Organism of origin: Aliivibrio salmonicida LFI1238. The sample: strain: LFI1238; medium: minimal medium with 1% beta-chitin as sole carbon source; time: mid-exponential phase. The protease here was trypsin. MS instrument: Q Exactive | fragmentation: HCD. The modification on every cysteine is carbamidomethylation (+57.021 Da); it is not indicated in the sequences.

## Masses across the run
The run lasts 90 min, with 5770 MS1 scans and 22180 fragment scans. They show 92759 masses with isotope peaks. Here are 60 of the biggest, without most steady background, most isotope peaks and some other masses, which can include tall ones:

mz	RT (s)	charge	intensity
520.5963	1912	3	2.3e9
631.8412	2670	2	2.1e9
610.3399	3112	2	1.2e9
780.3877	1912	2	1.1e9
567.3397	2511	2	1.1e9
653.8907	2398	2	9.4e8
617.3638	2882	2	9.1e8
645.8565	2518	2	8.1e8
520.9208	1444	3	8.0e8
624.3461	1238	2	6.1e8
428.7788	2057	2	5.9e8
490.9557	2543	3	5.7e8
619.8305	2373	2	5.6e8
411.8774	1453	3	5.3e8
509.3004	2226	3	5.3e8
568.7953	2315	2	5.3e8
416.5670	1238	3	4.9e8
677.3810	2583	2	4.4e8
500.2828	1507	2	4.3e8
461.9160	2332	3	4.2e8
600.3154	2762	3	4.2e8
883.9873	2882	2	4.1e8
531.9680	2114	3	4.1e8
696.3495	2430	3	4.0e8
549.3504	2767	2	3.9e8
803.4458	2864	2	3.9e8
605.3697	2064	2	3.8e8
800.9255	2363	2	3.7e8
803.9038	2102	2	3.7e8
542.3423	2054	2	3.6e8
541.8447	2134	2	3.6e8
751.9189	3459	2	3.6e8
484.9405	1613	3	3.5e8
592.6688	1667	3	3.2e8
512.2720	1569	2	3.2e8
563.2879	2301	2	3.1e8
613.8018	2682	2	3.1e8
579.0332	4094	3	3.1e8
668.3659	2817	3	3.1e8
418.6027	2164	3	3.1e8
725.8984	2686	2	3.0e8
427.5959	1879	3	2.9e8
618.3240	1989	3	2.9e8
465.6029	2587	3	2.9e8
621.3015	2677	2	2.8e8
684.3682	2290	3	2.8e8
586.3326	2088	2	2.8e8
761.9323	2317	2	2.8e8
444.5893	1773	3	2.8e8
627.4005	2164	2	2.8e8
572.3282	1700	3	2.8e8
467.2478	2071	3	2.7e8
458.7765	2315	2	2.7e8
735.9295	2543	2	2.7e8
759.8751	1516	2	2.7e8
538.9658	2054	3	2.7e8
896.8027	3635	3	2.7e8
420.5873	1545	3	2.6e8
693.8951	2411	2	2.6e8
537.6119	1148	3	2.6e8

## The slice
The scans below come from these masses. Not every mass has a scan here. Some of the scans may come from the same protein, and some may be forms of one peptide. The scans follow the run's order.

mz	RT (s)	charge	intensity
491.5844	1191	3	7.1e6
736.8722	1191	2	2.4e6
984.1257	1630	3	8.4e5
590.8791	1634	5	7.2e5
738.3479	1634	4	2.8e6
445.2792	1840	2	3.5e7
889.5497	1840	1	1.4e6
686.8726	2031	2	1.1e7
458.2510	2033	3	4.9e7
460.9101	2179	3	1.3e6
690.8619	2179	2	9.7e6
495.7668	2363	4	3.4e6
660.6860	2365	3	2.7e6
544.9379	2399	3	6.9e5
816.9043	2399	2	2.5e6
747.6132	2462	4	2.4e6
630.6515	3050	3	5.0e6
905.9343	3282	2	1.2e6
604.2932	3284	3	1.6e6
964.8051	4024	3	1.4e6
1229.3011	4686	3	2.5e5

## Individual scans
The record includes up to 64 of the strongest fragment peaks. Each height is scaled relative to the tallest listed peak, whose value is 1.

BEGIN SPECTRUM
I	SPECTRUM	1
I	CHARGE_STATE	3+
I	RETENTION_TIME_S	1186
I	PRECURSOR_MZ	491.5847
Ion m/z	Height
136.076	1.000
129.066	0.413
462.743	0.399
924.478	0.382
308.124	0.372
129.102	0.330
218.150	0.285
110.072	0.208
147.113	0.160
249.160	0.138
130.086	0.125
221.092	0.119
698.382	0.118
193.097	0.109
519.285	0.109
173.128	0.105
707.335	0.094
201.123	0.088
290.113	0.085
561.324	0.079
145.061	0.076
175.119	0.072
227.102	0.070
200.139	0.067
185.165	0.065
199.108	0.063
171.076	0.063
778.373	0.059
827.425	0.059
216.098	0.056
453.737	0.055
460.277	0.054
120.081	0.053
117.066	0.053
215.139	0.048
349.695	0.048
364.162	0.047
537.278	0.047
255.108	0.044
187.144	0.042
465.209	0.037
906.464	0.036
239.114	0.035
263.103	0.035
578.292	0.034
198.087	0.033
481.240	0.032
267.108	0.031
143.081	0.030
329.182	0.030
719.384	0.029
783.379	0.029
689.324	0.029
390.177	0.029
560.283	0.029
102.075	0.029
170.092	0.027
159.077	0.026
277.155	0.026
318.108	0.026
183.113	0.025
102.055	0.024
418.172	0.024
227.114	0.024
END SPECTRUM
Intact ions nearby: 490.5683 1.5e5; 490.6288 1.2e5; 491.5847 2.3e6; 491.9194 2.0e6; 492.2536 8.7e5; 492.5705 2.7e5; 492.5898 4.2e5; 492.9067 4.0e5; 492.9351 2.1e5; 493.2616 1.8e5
Proposed peptides:
  GASGYLPEHTLEAK, probability 0.99
Interpreted peaks: 102.055 = immonium E | 110.072 = immonium H | 117.066 = internal SG-CO | 129.066 = b(2) | 129.102 = y(1)-H2O | 130.086 = y(1)-NH3 | 136.076 = immonium Y | 145.061 = internal SG | 147.113 = y(1) | 159.077 = internal AS | 187.144 = internal TL-CO | 193.097 = internal GY-CO | 198.087 = b(3)-H2O | 199.108 = internal PE-CO | 200.139 = y(2)-H2O | 201.123 = y(2)-NH3 | 215.139 = internal TL | 216.098 = b(3) | 218.150 = y(2) | 221.092 = internal GY | 227.102 = internal PE | 239.114 = internal HT | 249.160 = internal YL-CO | 255.108 = b(4)-H2O | 267.108 = internal EH | 277.155 = internal YL | 290.113 = internal SGY-H2O | 308.124 = internal SGY | 329.182 = y(3)-H2O | 349.695 = y(6)²⁺ | 364.162 = internal PEH | 418.172 = b(5)-H2O | 453.737 = y(8)-H2O²⁺ | 460.277 = y(4) | 462.743 = y(8)²⁺ | 465.209 = internal PEHT | 481.240 = internal EHTL | 519.285 = y(9)²⁺ | 561.324 = y(5) | 578.292 = internal PEHTL | 698.382 = y(6) | 707.335 = internal PEHTLE | 827.425 = y(7) | 906.464 = y(8)-H2O | 924.478 = y(8)

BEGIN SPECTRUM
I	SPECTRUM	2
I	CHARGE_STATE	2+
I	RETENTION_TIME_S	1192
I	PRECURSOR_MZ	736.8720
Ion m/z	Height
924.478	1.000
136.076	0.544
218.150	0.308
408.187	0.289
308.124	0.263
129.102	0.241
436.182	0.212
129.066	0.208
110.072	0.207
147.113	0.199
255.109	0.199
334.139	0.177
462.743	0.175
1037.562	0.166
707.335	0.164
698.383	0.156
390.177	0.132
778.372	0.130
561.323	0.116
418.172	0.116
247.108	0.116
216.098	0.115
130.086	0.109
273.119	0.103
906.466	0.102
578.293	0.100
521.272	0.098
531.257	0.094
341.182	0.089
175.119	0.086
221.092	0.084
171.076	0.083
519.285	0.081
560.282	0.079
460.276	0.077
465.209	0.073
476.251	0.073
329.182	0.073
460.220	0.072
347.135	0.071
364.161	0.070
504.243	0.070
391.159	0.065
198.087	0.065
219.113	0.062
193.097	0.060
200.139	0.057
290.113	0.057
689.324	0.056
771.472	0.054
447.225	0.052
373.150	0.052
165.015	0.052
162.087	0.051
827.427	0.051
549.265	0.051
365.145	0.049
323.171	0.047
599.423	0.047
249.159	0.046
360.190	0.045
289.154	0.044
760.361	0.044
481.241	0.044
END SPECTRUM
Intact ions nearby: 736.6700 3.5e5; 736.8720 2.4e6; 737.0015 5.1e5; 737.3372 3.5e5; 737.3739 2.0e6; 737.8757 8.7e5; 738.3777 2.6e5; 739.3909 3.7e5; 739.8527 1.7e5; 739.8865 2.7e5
The same neutral mass as scan 1, at another charge and at about the same time. Shared peaks include that scan's y(2), y(4), y(5), y(6), y(7), y(8), y(8)²⁺ and y(9)²⁺.
Proposed peptides:
  GASGYLPEHTLEAK, probability 0.99
Interpreted peaks: 110.072 = immonium H | 129.066 = b(2) | 129.102 = y(1)-H2O | 130.086 = y(1)-NH3 | 136.076 = immonium Y | 147.113 = y(1) | 193.097 = internal GY-CO | 198.087 = b(3)-H2O | 200.139 = y(2)-H2O | 216.098 = b(3) | 218.150 = y(2) | 221.092 = internal GY | 255.109 = b(4)-H2O | 273.119 = b(4) | 290.113 = internal SGY-H2O | 308.124 = internal SGY | 329.182 = y(3)-H2O | 364.161 = internal PEH | 408.187 = a(5) | 418.172 = b(5)-H2O | 436.182 = b(5) | 460.276 = y(4) | 462.743 = y(8)²⁺ | 465.209 = internal PEHT | 481.241 = internal EHTL | 519.285 = y(9)²⁺ | 521.272 = a(6) | 531.257 = b(6)-H2O | 549.265 = b(6) | 561.323 = y(5) | 578.293 = internal PEHTL | 698.383 = y(6) | 707.335 = internal PEHTLE | 827.427 = y(7) | 906.466 = y(8)-H2O | 924.478 = y(8) | 1037.562 = y(9)

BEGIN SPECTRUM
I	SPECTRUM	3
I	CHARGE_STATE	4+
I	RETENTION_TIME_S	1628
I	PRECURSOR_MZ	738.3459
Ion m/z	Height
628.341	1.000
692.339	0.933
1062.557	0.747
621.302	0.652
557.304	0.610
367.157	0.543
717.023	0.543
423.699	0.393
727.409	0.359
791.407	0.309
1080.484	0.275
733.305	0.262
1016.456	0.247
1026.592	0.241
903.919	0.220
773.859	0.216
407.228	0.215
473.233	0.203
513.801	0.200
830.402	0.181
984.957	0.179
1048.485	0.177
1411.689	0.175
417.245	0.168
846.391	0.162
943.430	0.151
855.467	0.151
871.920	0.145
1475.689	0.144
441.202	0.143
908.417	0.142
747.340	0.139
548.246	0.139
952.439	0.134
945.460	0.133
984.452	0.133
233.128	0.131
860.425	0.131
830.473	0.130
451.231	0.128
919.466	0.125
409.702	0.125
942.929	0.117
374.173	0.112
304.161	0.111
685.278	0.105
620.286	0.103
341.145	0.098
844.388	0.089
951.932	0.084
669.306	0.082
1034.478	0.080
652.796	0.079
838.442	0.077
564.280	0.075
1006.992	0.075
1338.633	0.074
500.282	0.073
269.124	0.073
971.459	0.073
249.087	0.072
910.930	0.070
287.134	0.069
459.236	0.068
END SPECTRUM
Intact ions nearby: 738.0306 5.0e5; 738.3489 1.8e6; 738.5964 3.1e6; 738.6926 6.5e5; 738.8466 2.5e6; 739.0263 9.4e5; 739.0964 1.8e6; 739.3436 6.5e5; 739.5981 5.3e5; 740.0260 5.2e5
Proposed peptides:
  MRHYEIVFM[+31.9898]VHPDQSEQVAGM[+15.9949]IER, probability 0.85
Interpreted peaks: 287.134 = y(2)-NH3 | 304.161 = y(2) | 341.145 = internal PDQ | 417.245 = y(3) | 451.231 = y(8)-H2O²⁺ | 500.282 = y(4)-CH4SO | 557.304 = y(5)-CH4SO | 564.280 = y(4) | 620.286 = b(9)²⁺ | 621.302 = y(5) | 628.341 = y(6)-CH4SO | 685.278 = internal PDQSEQ | 692.339 = y(6) | 727.409 = y(7)-CH4SO | 791.407 = y(7) | 830.402 = b(6) | 844.388 = b(13)²⁺ | 855.467 = y(8)-CH4SO | 908.417 = b(14)²⁺ | 919.466 = y(8) | 942.929 = b(15)-H2O²⁺ | 943.430 = b(15)-H2O²⁺ 13C | 951.932 = b(15)²⁺ | 952.439 = b(15)²⁺ 13C | 1016.456 = b(16)²⁺ | 1080.484 = b(17)²⁺ | 1338.633 = b(10) | 1411.689 = y(13)-CH4SO | 1475.689 = b(11)

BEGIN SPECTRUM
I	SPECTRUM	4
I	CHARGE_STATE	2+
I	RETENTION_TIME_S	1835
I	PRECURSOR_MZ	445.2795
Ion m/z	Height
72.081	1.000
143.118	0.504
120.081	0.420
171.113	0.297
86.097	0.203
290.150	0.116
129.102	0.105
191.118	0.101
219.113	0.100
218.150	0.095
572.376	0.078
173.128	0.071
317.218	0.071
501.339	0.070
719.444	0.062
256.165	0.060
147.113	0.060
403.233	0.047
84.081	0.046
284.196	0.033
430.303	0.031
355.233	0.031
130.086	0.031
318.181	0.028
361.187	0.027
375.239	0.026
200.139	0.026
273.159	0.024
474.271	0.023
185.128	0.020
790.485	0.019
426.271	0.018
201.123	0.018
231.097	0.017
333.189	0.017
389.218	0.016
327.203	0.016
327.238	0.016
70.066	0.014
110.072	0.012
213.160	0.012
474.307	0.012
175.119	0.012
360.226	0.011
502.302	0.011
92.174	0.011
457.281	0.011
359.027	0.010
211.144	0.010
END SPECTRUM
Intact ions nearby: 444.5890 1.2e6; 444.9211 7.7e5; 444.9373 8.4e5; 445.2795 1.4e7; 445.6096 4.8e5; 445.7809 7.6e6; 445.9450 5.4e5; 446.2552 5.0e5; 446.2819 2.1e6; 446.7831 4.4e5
Proposed peptides:
  VAFAALVAK, probability 0.99
Interpreted peaks: 72.081 = immonium V | 84.081 = immonium K-NH3 | 86.097 = immonium L/I | 120.081 = immonium F | 129.102 = y(1)-H2O | 130.086 = y(1)-NH3 | 143.118 = a(2) | 147.113 = y(1) | 171.113 = b(2) | 185.128 = internal AL | 191.118 = internal AF-CO | 200.139 = y(2)-H2O | 201.123 = y(2)-NH3 | 213.160 = internal LV | 218.150 = y(2) | 219.113 = internal AF | 256.165 = internal AAL | 284.196 = internal ALV | 290.150 = internal AFA | 317.218 = y(3) | 318.181 = b(3) | 355.233 = internal AALV | 360.226 = y(7)²⁺ | 361.187 = internal AFAA | 389.218 = b(4) | 403.233 = internal FAAL | 430.303 = y(4) | 501.339 = y(5) | 572.376 = y(6) | 719.444 = y(7) | 790.485 = y(8)

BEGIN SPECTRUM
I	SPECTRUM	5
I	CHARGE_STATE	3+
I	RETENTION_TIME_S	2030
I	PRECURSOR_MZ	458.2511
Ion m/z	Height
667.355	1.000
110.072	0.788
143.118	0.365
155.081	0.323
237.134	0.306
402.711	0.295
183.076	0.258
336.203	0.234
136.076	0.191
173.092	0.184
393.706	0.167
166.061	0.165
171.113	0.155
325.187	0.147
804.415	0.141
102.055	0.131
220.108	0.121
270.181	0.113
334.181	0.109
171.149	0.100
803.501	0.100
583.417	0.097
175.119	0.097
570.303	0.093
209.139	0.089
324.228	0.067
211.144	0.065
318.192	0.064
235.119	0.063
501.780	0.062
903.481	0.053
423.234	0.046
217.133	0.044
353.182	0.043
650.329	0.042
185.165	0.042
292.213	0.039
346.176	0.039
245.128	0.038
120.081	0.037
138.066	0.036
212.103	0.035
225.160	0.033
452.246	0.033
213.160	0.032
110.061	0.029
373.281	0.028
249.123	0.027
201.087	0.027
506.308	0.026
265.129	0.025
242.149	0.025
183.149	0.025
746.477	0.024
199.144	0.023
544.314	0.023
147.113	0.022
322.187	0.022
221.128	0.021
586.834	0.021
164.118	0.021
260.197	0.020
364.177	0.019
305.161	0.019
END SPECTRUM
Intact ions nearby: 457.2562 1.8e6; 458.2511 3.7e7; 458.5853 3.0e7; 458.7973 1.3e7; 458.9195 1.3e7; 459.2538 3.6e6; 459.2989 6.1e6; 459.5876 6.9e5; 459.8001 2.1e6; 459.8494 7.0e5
Proposed peptides:
  EAGLVVHPFTFR, probability 0.99
Interpreted peaks: 102.055 = a(1) | 110.072 = immonium H | 120.081 = immonium F | 171.149 = internal VV-CO | 173.092 = a(2) | 175.119 = y(1) | 183.076 = b(2)-H2O | 185.165 = internal LV-CO | 199.144 = internal VV | 201.087 = b(2) | 209.139 = internal VH-CO | 213.160 = internal LV | 217.133 = internal PF-CO | 221.128 = internal FT-CO | 235.119 = internal HP | 237.134 = internal VH | 242.149 = internal AGL | 245.128 = internal PF | 249.123 = internal FT | 270.181 = internal GLV | 305.161 = y(2)-NH3 | 322.187 = y(2) | 334.181 = y(5)²⁺ | 336.203 = internal VVH | 346.176 = internal PFT | 353.182 = b(4)-H2O | 393.706 = y(6)-H2O²⁺ | 402.711 = y(6)²⁺ | 423.234 = y(3) | 452.246 = y(7)²⁺ | 501.780 = y(8)²⁺ | 570.303 = y(4) | 586.834 = y(10)²⁺ | 650.329 = y(5)-NH3 | 667.355 = y(5) | 804.415 = y(6) | 903.481 = y(7)
Another precursor seems to contribute: IGYPIIIK [z=2] - 147.113 = y(1) | 171.113 = b(2) | 260.197 = y(2) | 373.281 = y(3) | 544.314 = b(5) | 583.417 = y(5) | 746.477 = y(6) | 803.501 = y(7)

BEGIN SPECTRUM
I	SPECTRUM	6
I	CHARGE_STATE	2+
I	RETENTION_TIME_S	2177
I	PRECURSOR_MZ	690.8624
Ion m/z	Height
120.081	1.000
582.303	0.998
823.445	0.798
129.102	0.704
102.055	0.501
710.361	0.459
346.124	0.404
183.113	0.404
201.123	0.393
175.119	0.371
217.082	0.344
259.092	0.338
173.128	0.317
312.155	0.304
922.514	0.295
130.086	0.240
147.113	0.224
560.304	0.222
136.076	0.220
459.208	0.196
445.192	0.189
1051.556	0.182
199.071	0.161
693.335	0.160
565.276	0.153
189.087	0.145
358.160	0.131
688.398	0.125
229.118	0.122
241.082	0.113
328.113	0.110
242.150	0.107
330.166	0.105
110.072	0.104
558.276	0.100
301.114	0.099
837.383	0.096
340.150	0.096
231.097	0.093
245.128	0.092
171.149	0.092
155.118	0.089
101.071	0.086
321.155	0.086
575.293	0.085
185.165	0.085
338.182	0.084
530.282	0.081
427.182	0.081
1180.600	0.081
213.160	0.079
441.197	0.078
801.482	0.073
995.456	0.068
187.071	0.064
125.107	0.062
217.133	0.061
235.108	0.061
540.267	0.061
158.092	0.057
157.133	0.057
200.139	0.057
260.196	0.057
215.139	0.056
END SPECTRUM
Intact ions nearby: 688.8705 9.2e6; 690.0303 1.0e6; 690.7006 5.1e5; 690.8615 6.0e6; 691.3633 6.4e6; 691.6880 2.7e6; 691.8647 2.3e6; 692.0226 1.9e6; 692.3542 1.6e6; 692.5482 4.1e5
Proposed peptides:
  LSEEVIQPFYR, probability 0.99
Interpreted peaks: 101.071 = immonium Q | 102.055 = immonium E | 120.081 = immonium F | 136.076 = immonium Y | 158.092 = y(1)-NH3 | 173.128 = a(2) | 175.119 = y(1) | 183.113 = b(2)-H2O | 185.165 = internal VI-CO | 189.087 = internal SE-CO | 199.071 = internal SE-H2O | 201.123 = b(2) | 213.160 = internal VI | 217.082 = internal SE | 217.133 = internal PF-CO | 229.118 = internal EV | 231.097 = internal EE-CO | 241.082 = internal EE-H2O | 242.150 = internal IQ | 245.128 = internal PF | 259.092 = internal EE | 312.155 = b(3)-H2O | 321.155 = y(2)-NH3 | 328.113 = internal SEE-H2O | 330.166 = b(3) | 338.182 = y(2) | 340.150 = internal EEV-H2O | 346.124 = internal SEE | 358.160 = internal EEV | 441.197 = b(4)-H2O | 445.192 = internal SEEV | 459.208 = b(4) | 530.282 = a(5) | 540.267 = b(5)-H2O | 558.276 = b(5) | 565.276 = y(4)-NH3 | 582.303 = y(4) | 693.335 = y(5)-NH3 | 710.361 = y(5) | 823.445 = y(6) | 922.514 = y(7) | 1051.556 = y(8) | 1180.600 = y(9)

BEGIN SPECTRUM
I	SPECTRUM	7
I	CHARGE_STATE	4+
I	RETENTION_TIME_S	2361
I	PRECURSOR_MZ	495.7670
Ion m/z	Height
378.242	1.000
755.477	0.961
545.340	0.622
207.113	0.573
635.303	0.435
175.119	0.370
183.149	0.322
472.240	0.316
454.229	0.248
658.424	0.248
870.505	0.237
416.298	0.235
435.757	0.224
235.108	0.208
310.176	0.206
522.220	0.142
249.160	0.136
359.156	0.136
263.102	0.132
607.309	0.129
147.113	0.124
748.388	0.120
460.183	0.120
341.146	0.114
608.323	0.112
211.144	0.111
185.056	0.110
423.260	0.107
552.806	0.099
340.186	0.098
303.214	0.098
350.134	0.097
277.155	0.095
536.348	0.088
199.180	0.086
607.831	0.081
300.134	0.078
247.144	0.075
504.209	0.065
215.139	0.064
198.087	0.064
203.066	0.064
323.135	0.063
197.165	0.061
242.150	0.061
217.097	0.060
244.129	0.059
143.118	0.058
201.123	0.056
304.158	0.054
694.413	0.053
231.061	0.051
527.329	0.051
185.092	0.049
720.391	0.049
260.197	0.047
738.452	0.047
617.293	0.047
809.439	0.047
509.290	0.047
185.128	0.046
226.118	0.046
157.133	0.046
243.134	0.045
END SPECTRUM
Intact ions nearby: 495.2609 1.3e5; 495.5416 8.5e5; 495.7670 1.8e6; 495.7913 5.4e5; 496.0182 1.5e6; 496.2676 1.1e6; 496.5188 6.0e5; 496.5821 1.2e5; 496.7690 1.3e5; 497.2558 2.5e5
Proposed peptides:
  DDKIYLQSFDPIELKR, probability 0.99
Interpreted peaks: 175.119 = y(1) | 183.149 = internal PI-CO | 203.066 = a(2) | 207.113 = internal SF-CO | 211.144 = internal PI | 215.139 = internal IE-CO | 217.097 = internal SF-H2O | 231.061 = b(2) | 235.108 = internal SF | 242.150 = internal LQ | 243.134 = internal IE | 244.129 = internal DK | 249.160 = internal IY-CO | 263.102 = internal FD | 277.155 = internal IY | 303.214 = y(2) | 340.186 = internal PIE | 341.146 = b(3)-H2O | 350.134 = internal SFD | 359.156 = b(3) | 378.242 = y(6)²⁺ | 416.298 = y(3) | 435.757 = y(7)²⁺ | 454.229 = b(4)-H2O | 472.240 = b(4) | 509.290 = y(8)²⁺ | 527.329 = y(4)-H2O | 545.340 = y(4) | 552.806 = y(9)²⁺ | 607.309 = a(5) | 607.831 = y(10)-H2O²⁺ | 608.323 = y(10)-NH3²⁺ | 617.293 = b(5)-H2O | 635.303 = b(5) | 658.424 = y(5) | 720.391 = a(6) | 738.452 = y(6)-NH3 | 748.388 = b(6) | 755.477 = y(6) | 870.505 = y(7)

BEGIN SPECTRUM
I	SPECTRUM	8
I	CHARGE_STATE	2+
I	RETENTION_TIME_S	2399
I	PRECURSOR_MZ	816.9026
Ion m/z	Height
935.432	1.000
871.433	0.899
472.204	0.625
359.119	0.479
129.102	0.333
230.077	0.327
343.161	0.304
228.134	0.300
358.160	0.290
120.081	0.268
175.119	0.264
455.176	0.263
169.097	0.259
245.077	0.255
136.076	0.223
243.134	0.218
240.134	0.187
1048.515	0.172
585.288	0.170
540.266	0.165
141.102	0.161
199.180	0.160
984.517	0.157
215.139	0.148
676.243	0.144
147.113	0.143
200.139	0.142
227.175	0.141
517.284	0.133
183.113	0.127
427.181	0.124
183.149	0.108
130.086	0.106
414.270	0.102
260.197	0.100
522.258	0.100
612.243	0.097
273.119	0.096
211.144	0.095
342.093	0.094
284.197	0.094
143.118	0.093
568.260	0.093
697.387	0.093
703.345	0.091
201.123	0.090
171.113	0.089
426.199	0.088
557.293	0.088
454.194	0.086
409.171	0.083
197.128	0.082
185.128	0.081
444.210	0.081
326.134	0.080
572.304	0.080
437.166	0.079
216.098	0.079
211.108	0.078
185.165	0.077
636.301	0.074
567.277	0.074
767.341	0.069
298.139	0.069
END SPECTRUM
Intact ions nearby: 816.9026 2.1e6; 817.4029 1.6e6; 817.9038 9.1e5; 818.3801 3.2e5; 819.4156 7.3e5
Proposed peptides:
  INDELLPAMNM[+15.9949]DLK, probability 0.98
Interpreted peaks: 129.102 = y(1)-H2O | 130.086 = y(1)-NH3 | 147.113 = y(1) | 200.139 = a(2) | 211.108 = b(2)-NH3 | 228.134 = b(2) | 260.197 = y(2) | 326.134 = b(3)-NH3 | 343.161 = b(3) | 358.160 = internal DEL | 359.119 = internal NDE | 444.210 = a(4) | 454.194 = b(4)-H2O | 455.176 = b(4)-NH3 | 472.204 = b(4) | 522.258 = y(4) | 557.293 = a(5) | 567.277 = b(5)-H2O | 568.260 = b(5)-NH3 | 572.304 = y(10)-H2O²⁺ | 585.288 = b(5) | 636.301 = y(5) | 676.243 = internal PAMNM[+15.9949]D | 703.345 = y(12)²⁺ | 767.341 = y(6) | 871.433 = y(8)-CH4SO | 935.432 = y(8) | 984.517 = y(9)-CH4SO | 1048.515 = y(9)

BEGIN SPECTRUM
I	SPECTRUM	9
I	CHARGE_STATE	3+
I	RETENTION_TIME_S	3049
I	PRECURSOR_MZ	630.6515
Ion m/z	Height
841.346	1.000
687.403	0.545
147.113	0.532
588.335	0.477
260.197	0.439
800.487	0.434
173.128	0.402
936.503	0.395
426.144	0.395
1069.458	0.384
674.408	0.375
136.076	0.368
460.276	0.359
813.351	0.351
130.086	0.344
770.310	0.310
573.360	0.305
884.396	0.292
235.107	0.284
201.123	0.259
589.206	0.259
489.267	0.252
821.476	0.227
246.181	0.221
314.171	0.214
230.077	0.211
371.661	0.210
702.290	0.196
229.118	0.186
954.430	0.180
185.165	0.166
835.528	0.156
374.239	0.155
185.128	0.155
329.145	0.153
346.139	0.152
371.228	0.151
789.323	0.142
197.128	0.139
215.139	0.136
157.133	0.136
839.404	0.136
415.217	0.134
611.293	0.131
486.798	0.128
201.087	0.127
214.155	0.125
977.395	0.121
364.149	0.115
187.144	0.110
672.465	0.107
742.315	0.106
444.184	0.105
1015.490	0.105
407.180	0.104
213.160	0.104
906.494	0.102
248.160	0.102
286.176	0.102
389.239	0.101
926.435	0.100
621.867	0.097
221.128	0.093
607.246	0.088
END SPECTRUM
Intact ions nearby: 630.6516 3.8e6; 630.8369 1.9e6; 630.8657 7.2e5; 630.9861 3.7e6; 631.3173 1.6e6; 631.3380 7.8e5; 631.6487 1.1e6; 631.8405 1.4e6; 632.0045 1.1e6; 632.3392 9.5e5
Proposed peptides:
  DDGRYYAIDFTLAEIK, probability 0.90
Interpreted peaks: 130.086 = y(1)-NH3 | 136.076 = immonium Y | 147.113 = y(1) | 260.197 = y(2) | 286.176 = internal TLA | 314.171 = internal LAE | 346.139 = internal DFT-H2O | 364.149 = internal DFT | 371.228 = y(3)-H2O | 389.239 = y(3) | 415.217 = internal TLAE | 444.184 = b(4) | 460.276 = y(4) | 573.360 = y(5) | 607.246 = b(5) | 674.408 = y(6) | 742.315 = a(6) | 770.310 = b(6) | 813.351 = a(7) | 821.476 = y(7) | 841.346 = b(7) | 926.435 = a(8) | 936.503 = y(8) | 954.430 = b(8) | 1069.458 = b(9)

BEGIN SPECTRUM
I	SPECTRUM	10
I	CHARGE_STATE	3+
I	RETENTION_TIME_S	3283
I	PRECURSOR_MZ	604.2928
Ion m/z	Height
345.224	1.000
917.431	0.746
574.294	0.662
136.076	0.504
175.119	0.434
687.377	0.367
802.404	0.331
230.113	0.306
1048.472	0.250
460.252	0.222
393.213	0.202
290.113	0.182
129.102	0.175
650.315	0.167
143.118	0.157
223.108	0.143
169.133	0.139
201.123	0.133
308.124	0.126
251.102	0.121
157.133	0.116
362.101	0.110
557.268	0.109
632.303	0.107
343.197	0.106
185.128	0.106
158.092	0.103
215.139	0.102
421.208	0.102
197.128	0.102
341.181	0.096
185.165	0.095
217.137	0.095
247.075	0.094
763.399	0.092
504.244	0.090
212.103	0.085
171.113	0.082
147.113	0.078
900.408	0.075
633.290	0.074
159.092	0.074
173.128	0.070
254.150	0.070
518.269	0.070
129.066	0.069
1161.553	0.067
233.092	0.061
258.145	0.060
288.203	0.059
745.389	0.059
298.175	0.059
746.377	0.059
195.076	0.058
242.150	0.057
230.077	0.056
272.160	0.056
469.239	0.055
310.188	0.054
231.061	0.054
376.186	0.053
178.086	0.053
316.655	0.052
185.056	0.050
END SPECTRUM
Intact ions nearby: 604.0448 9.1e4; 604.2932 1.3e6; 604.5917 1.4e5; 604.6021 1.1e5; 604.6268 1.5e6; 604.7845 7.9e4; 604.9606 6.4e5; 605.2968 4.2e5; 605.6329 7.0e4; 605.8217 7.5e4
Proposed peptides:
  YSGITQLMDDLNDGLR, probability 0.99
Interpreted peaks: 136.076 = immonium Y | 143.118 = internal GI-CO | 158.092 = y(1)-NH3 | 171.113 = internal GI | 175.119 = y(1) | 197.128 = internal IT-H2O | 212.103 = internal TQ-H2O | 215.139 = internal IT | 223.108 = a(2) | 230.077 = internal ND | 230.113 = internal TQ | 231.061 = internal DD | 233.092 = b(2)-H2O | 242.150 = internal QL | 247.075 = internal MD | 251.102 = b(2) | 254.150 = internal GIT-H2O | 258.145 = internal SGI | 272.160 = internal GIT | 288.203 = y(2) | 290.113 = b(3)-H2O | 308.124 = b(3) | 343.197 = internal ITQ | 345.224 = y(3) | 362.101 = internal MDD | 393.213 = a(4) | 421.208 = b(4) | 460.252 = y(4) | 504.244 = b(5)-H2O | 557.268 = y(5)-NH3 | 574.294 = y(5) | 632.303 = b(6)-H2O | 633.290 = b(6)-NH3 | 650.315 = b(6) | 687.377 = y(6) | 745.389 = b(7)-H2O | 746.377 = b(7)-NH3 | 763.399 = b(7) | 802.404 = y(7) | 900.408 = y(8)-NH3 | 917.431 = y(8) | 1048.472 = y(9) | 1161.553 = y(10)

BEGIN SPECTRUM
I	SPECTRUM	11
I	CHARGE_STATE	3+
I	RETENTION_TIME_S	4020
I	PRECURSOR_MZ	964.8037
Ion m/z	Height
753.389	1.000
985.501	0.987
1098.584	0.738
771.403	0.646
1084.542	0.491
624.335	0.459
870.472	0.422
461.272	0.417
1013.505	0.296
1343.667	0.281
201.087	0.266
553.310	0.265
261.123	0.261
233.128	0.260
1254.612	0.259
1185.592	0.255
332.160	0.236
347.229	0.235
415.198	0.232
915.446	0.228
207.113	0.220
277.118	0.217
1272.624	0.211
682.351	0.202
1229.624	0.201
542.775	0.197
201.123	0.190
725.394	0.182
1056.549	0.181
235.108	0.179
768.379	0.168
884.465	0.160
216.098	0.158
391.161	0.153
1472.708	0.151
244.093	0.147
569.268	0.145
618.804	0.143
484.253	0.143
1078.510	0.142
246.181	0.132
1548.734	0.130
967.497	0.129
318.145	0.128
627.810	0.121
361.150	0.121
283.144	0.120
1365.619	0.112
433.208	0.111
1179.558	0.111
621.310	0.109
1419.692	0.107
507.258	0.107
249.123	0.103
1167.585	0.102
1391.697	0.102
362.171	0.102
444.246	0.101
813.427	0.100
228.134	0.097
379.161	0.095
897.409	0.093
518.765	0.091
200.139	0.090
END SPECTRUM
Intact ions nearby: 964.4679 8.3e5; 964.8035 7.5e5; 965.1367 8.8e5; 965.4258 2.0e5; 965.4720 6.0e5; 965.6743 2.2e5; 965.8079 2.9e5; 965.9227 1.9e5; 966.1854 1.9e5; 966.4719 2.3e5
Proposed peptides:
  AEPDRIAPYATSFENMLDVFYNTVK via the M+1 peak, probability 0.99
Interpreted peaks: 201.087 = b(2) | 201.123 = internal TV | 207.113 = internal YA-CO | 216.098 = internal NT | 233.128 = internal PY-CO | 235.108 = internal YA | 244.093 = internal EN | 246.181 = y(2) | 249.123 = internal FE-CO | 261.123 = internal PY | 277.118 = internal FE | 332.160 = internal APY | 347.229 = y(3) | 361.150 = internal YNT-H2O | 362.171 = internal DVF | 379.161 = internal YNT | 391.161 = internal FEN | 433.208 = internal PYAT | 444.246 = y(4)-NH3 | 461.272 = y(4) | 507.258 = b(9)²⁺ | 542.775 = b(10)²⁺ | 553.310 = internal PDRIA | 569.268 = b(5) | 624.335 = y(5) | 627.810 = b(12)-H2O²⁺ | 682.351 = b(6) | 725.394 = a(7) | 753.389 = b(7) | 771.403 = y(6) | 870.472 = y(7) | 897.409 = b(16)²⁺ | 967.497 = y(8)-H2O | 985.501 = y(8) | 1013.505 = b(9) | 1056.549 = a(10) | 1084.542 = b(10) | 1098.584 = y(9) | 1167.585 = b(11)-H2O | 1185.592 = b(11) | 1229.624 = y(10) | 1254.612 = b(12)-H2O | 1272.624 = b(12) | 1343.667 = y(11) | 1391.697 = a(13) | 1419.692 = b(13) | 1472.708 = y(12) | 1548.734 = b(14)

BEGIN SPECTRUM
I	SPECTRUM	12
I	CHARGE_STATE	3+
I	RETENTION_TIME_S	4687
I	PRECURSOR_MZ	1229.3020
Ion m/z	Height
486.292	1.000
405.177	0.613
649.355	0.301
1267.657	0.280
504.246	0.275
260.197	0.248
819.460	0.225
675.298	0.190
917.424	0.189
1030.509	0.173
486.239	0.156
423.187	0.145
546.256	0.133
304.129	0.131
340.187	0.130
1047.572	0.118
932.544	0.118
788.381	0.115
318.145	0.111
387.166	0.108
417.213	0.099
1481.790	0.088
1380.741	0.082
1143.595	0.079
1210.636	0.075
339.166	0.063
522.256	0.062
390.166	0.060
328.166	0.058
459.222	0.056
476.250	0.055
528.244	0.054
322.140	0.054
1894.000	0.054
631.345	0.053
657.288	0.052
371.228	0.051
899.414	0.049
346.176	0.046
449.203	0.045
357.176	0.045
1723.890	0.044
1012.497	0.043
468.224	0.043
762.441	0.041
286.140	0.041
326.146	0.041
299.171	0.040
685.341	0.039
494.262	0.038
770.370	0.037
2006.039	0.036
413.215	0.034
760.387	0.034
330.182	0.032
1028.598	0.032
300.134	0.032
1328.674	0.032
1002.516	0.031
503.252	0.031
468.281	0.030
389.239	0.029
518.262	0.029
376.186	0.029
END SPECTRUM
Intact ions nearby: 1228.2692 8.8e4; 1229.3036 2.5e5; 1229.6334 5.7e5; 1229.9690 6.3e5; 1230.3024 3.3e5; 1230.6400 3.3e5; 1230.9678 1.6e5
Proposed peptides:
  SSFTVPTFAEEIELIQGLNQTLGYDIGLYPEIK, probability 0.99
Interpreted peaks: 260.197 = y(2) | 286.140 = internal DIG | 299.171 = internal IQG | 304.129 = b(3)-H2O | 322.140 = b(3) | 328.166 = internal PTF-H2O | 340.187 = internal PEI | 346.176 = internal PTF | 371.228 = y(3)-H2O | 389.239 = y(3) | 390.166 = internal YPE | 405.177 = b(4)-H2O | 413.215 = internal QGLN | 417.213 = internal PTFA | 423.187 = b(4) | 449.203 = internal TFAE | 468.281 = y(4)-H2O | 486.292 = y(4) | 494.262 = a(5) | 503.252 = internal LYPE | 504.246 = b(5)-H2O | 522.256 = b(5) | 546.256 = internal PTFAE | 631.345 = y(5)-H2O | 649.355 = y(5) | 675.298 = internal PTFAEE | 762.441 = y(6) | 819.460 = y(7) | 932.544 = y(8) | 1047.572 = y(9) | 1210.636 = y(10) | 1267.657 = y(11) | 1380.741 = y(12) | 1481.790 = y(13) | 1723.890 = y(15) | 1894.000 = y(17)

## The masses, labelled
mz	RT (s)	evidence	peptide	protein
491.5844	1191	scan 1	GASGYLPEHTLEAK	glpQ
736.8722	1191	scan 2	GASGYLPEHTLEAK	glpQ
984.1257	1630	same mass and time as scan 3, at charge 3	MRHYEIVFM[+31.9898]VHPDQSEQVAGM[+15.9949]IER	rpsF
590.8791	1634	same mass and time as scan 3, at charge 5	MRHYEIVFM[+31.9898]VHPDQSEQVAGM[+15.9949]IER	rpsF
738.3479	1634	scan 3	MRHYEIVFM[+31.9898]VHPDQSEQVAGM[+15.9949]IER	rpsF
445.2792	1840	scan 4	VAFAALVAK	rplT
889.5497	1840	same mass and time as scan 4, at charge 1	VAFAALVAK	rplT
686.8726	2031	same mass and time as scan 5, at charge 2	EAGLVVHPFTFR	glpQ
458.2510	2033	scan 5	EAGLVVHPFTFR	glpQ
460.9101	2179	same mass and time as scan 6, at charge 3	LSEEVIQPFYR	avtA
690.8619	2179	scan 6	LSEEVIQPFYR	avtA
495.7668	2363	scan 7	DDKIYLQSFDPIELKR	glpQ
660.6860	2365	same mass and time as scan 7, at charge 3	DDKIYLQSFDPIELKR	glpQ
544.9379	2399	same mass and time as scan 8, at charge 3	INDELLPAMNM[+15.9949]DLK	glpQ
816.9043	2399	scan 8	INDELLPAMNM[+15.9949]DLK	glpQ
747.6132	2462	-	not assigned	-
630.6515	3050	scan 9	DDGRYYAIDFTLAEIK	glpQ
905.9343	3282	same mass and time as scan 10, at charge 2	YSGITQLMDDLNDGLR	avtA
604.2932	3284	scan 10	YSGITQLMDDLNDGLR	avtA
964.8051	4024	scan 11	AEPDRIAPYATSFENMLDVFYNTVK via the M+1 peak	glpQ
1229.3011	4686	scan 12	SSFTVPTFAEEIELIQGLNQTLGYDIGLYPEIK	glpQ

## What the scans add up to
- Scans 1, 2, 5, 7, 8, 9, 11 and 12: 7 peptides of glycerophosphodiester phosphodiesterase (glpQ, B6EMY9). These scans cover residues 30-43, 90-105, 134-166, 195-224 and 297-333 of its 352 residues.
- Scans 6 and 10: 2 peptides of Valine--pyruvate aminotransferase (Alanine--valine transaminase) (avtA, B6EGT1). These scans cover residues 13-28 and 301-311 of its 415 residues.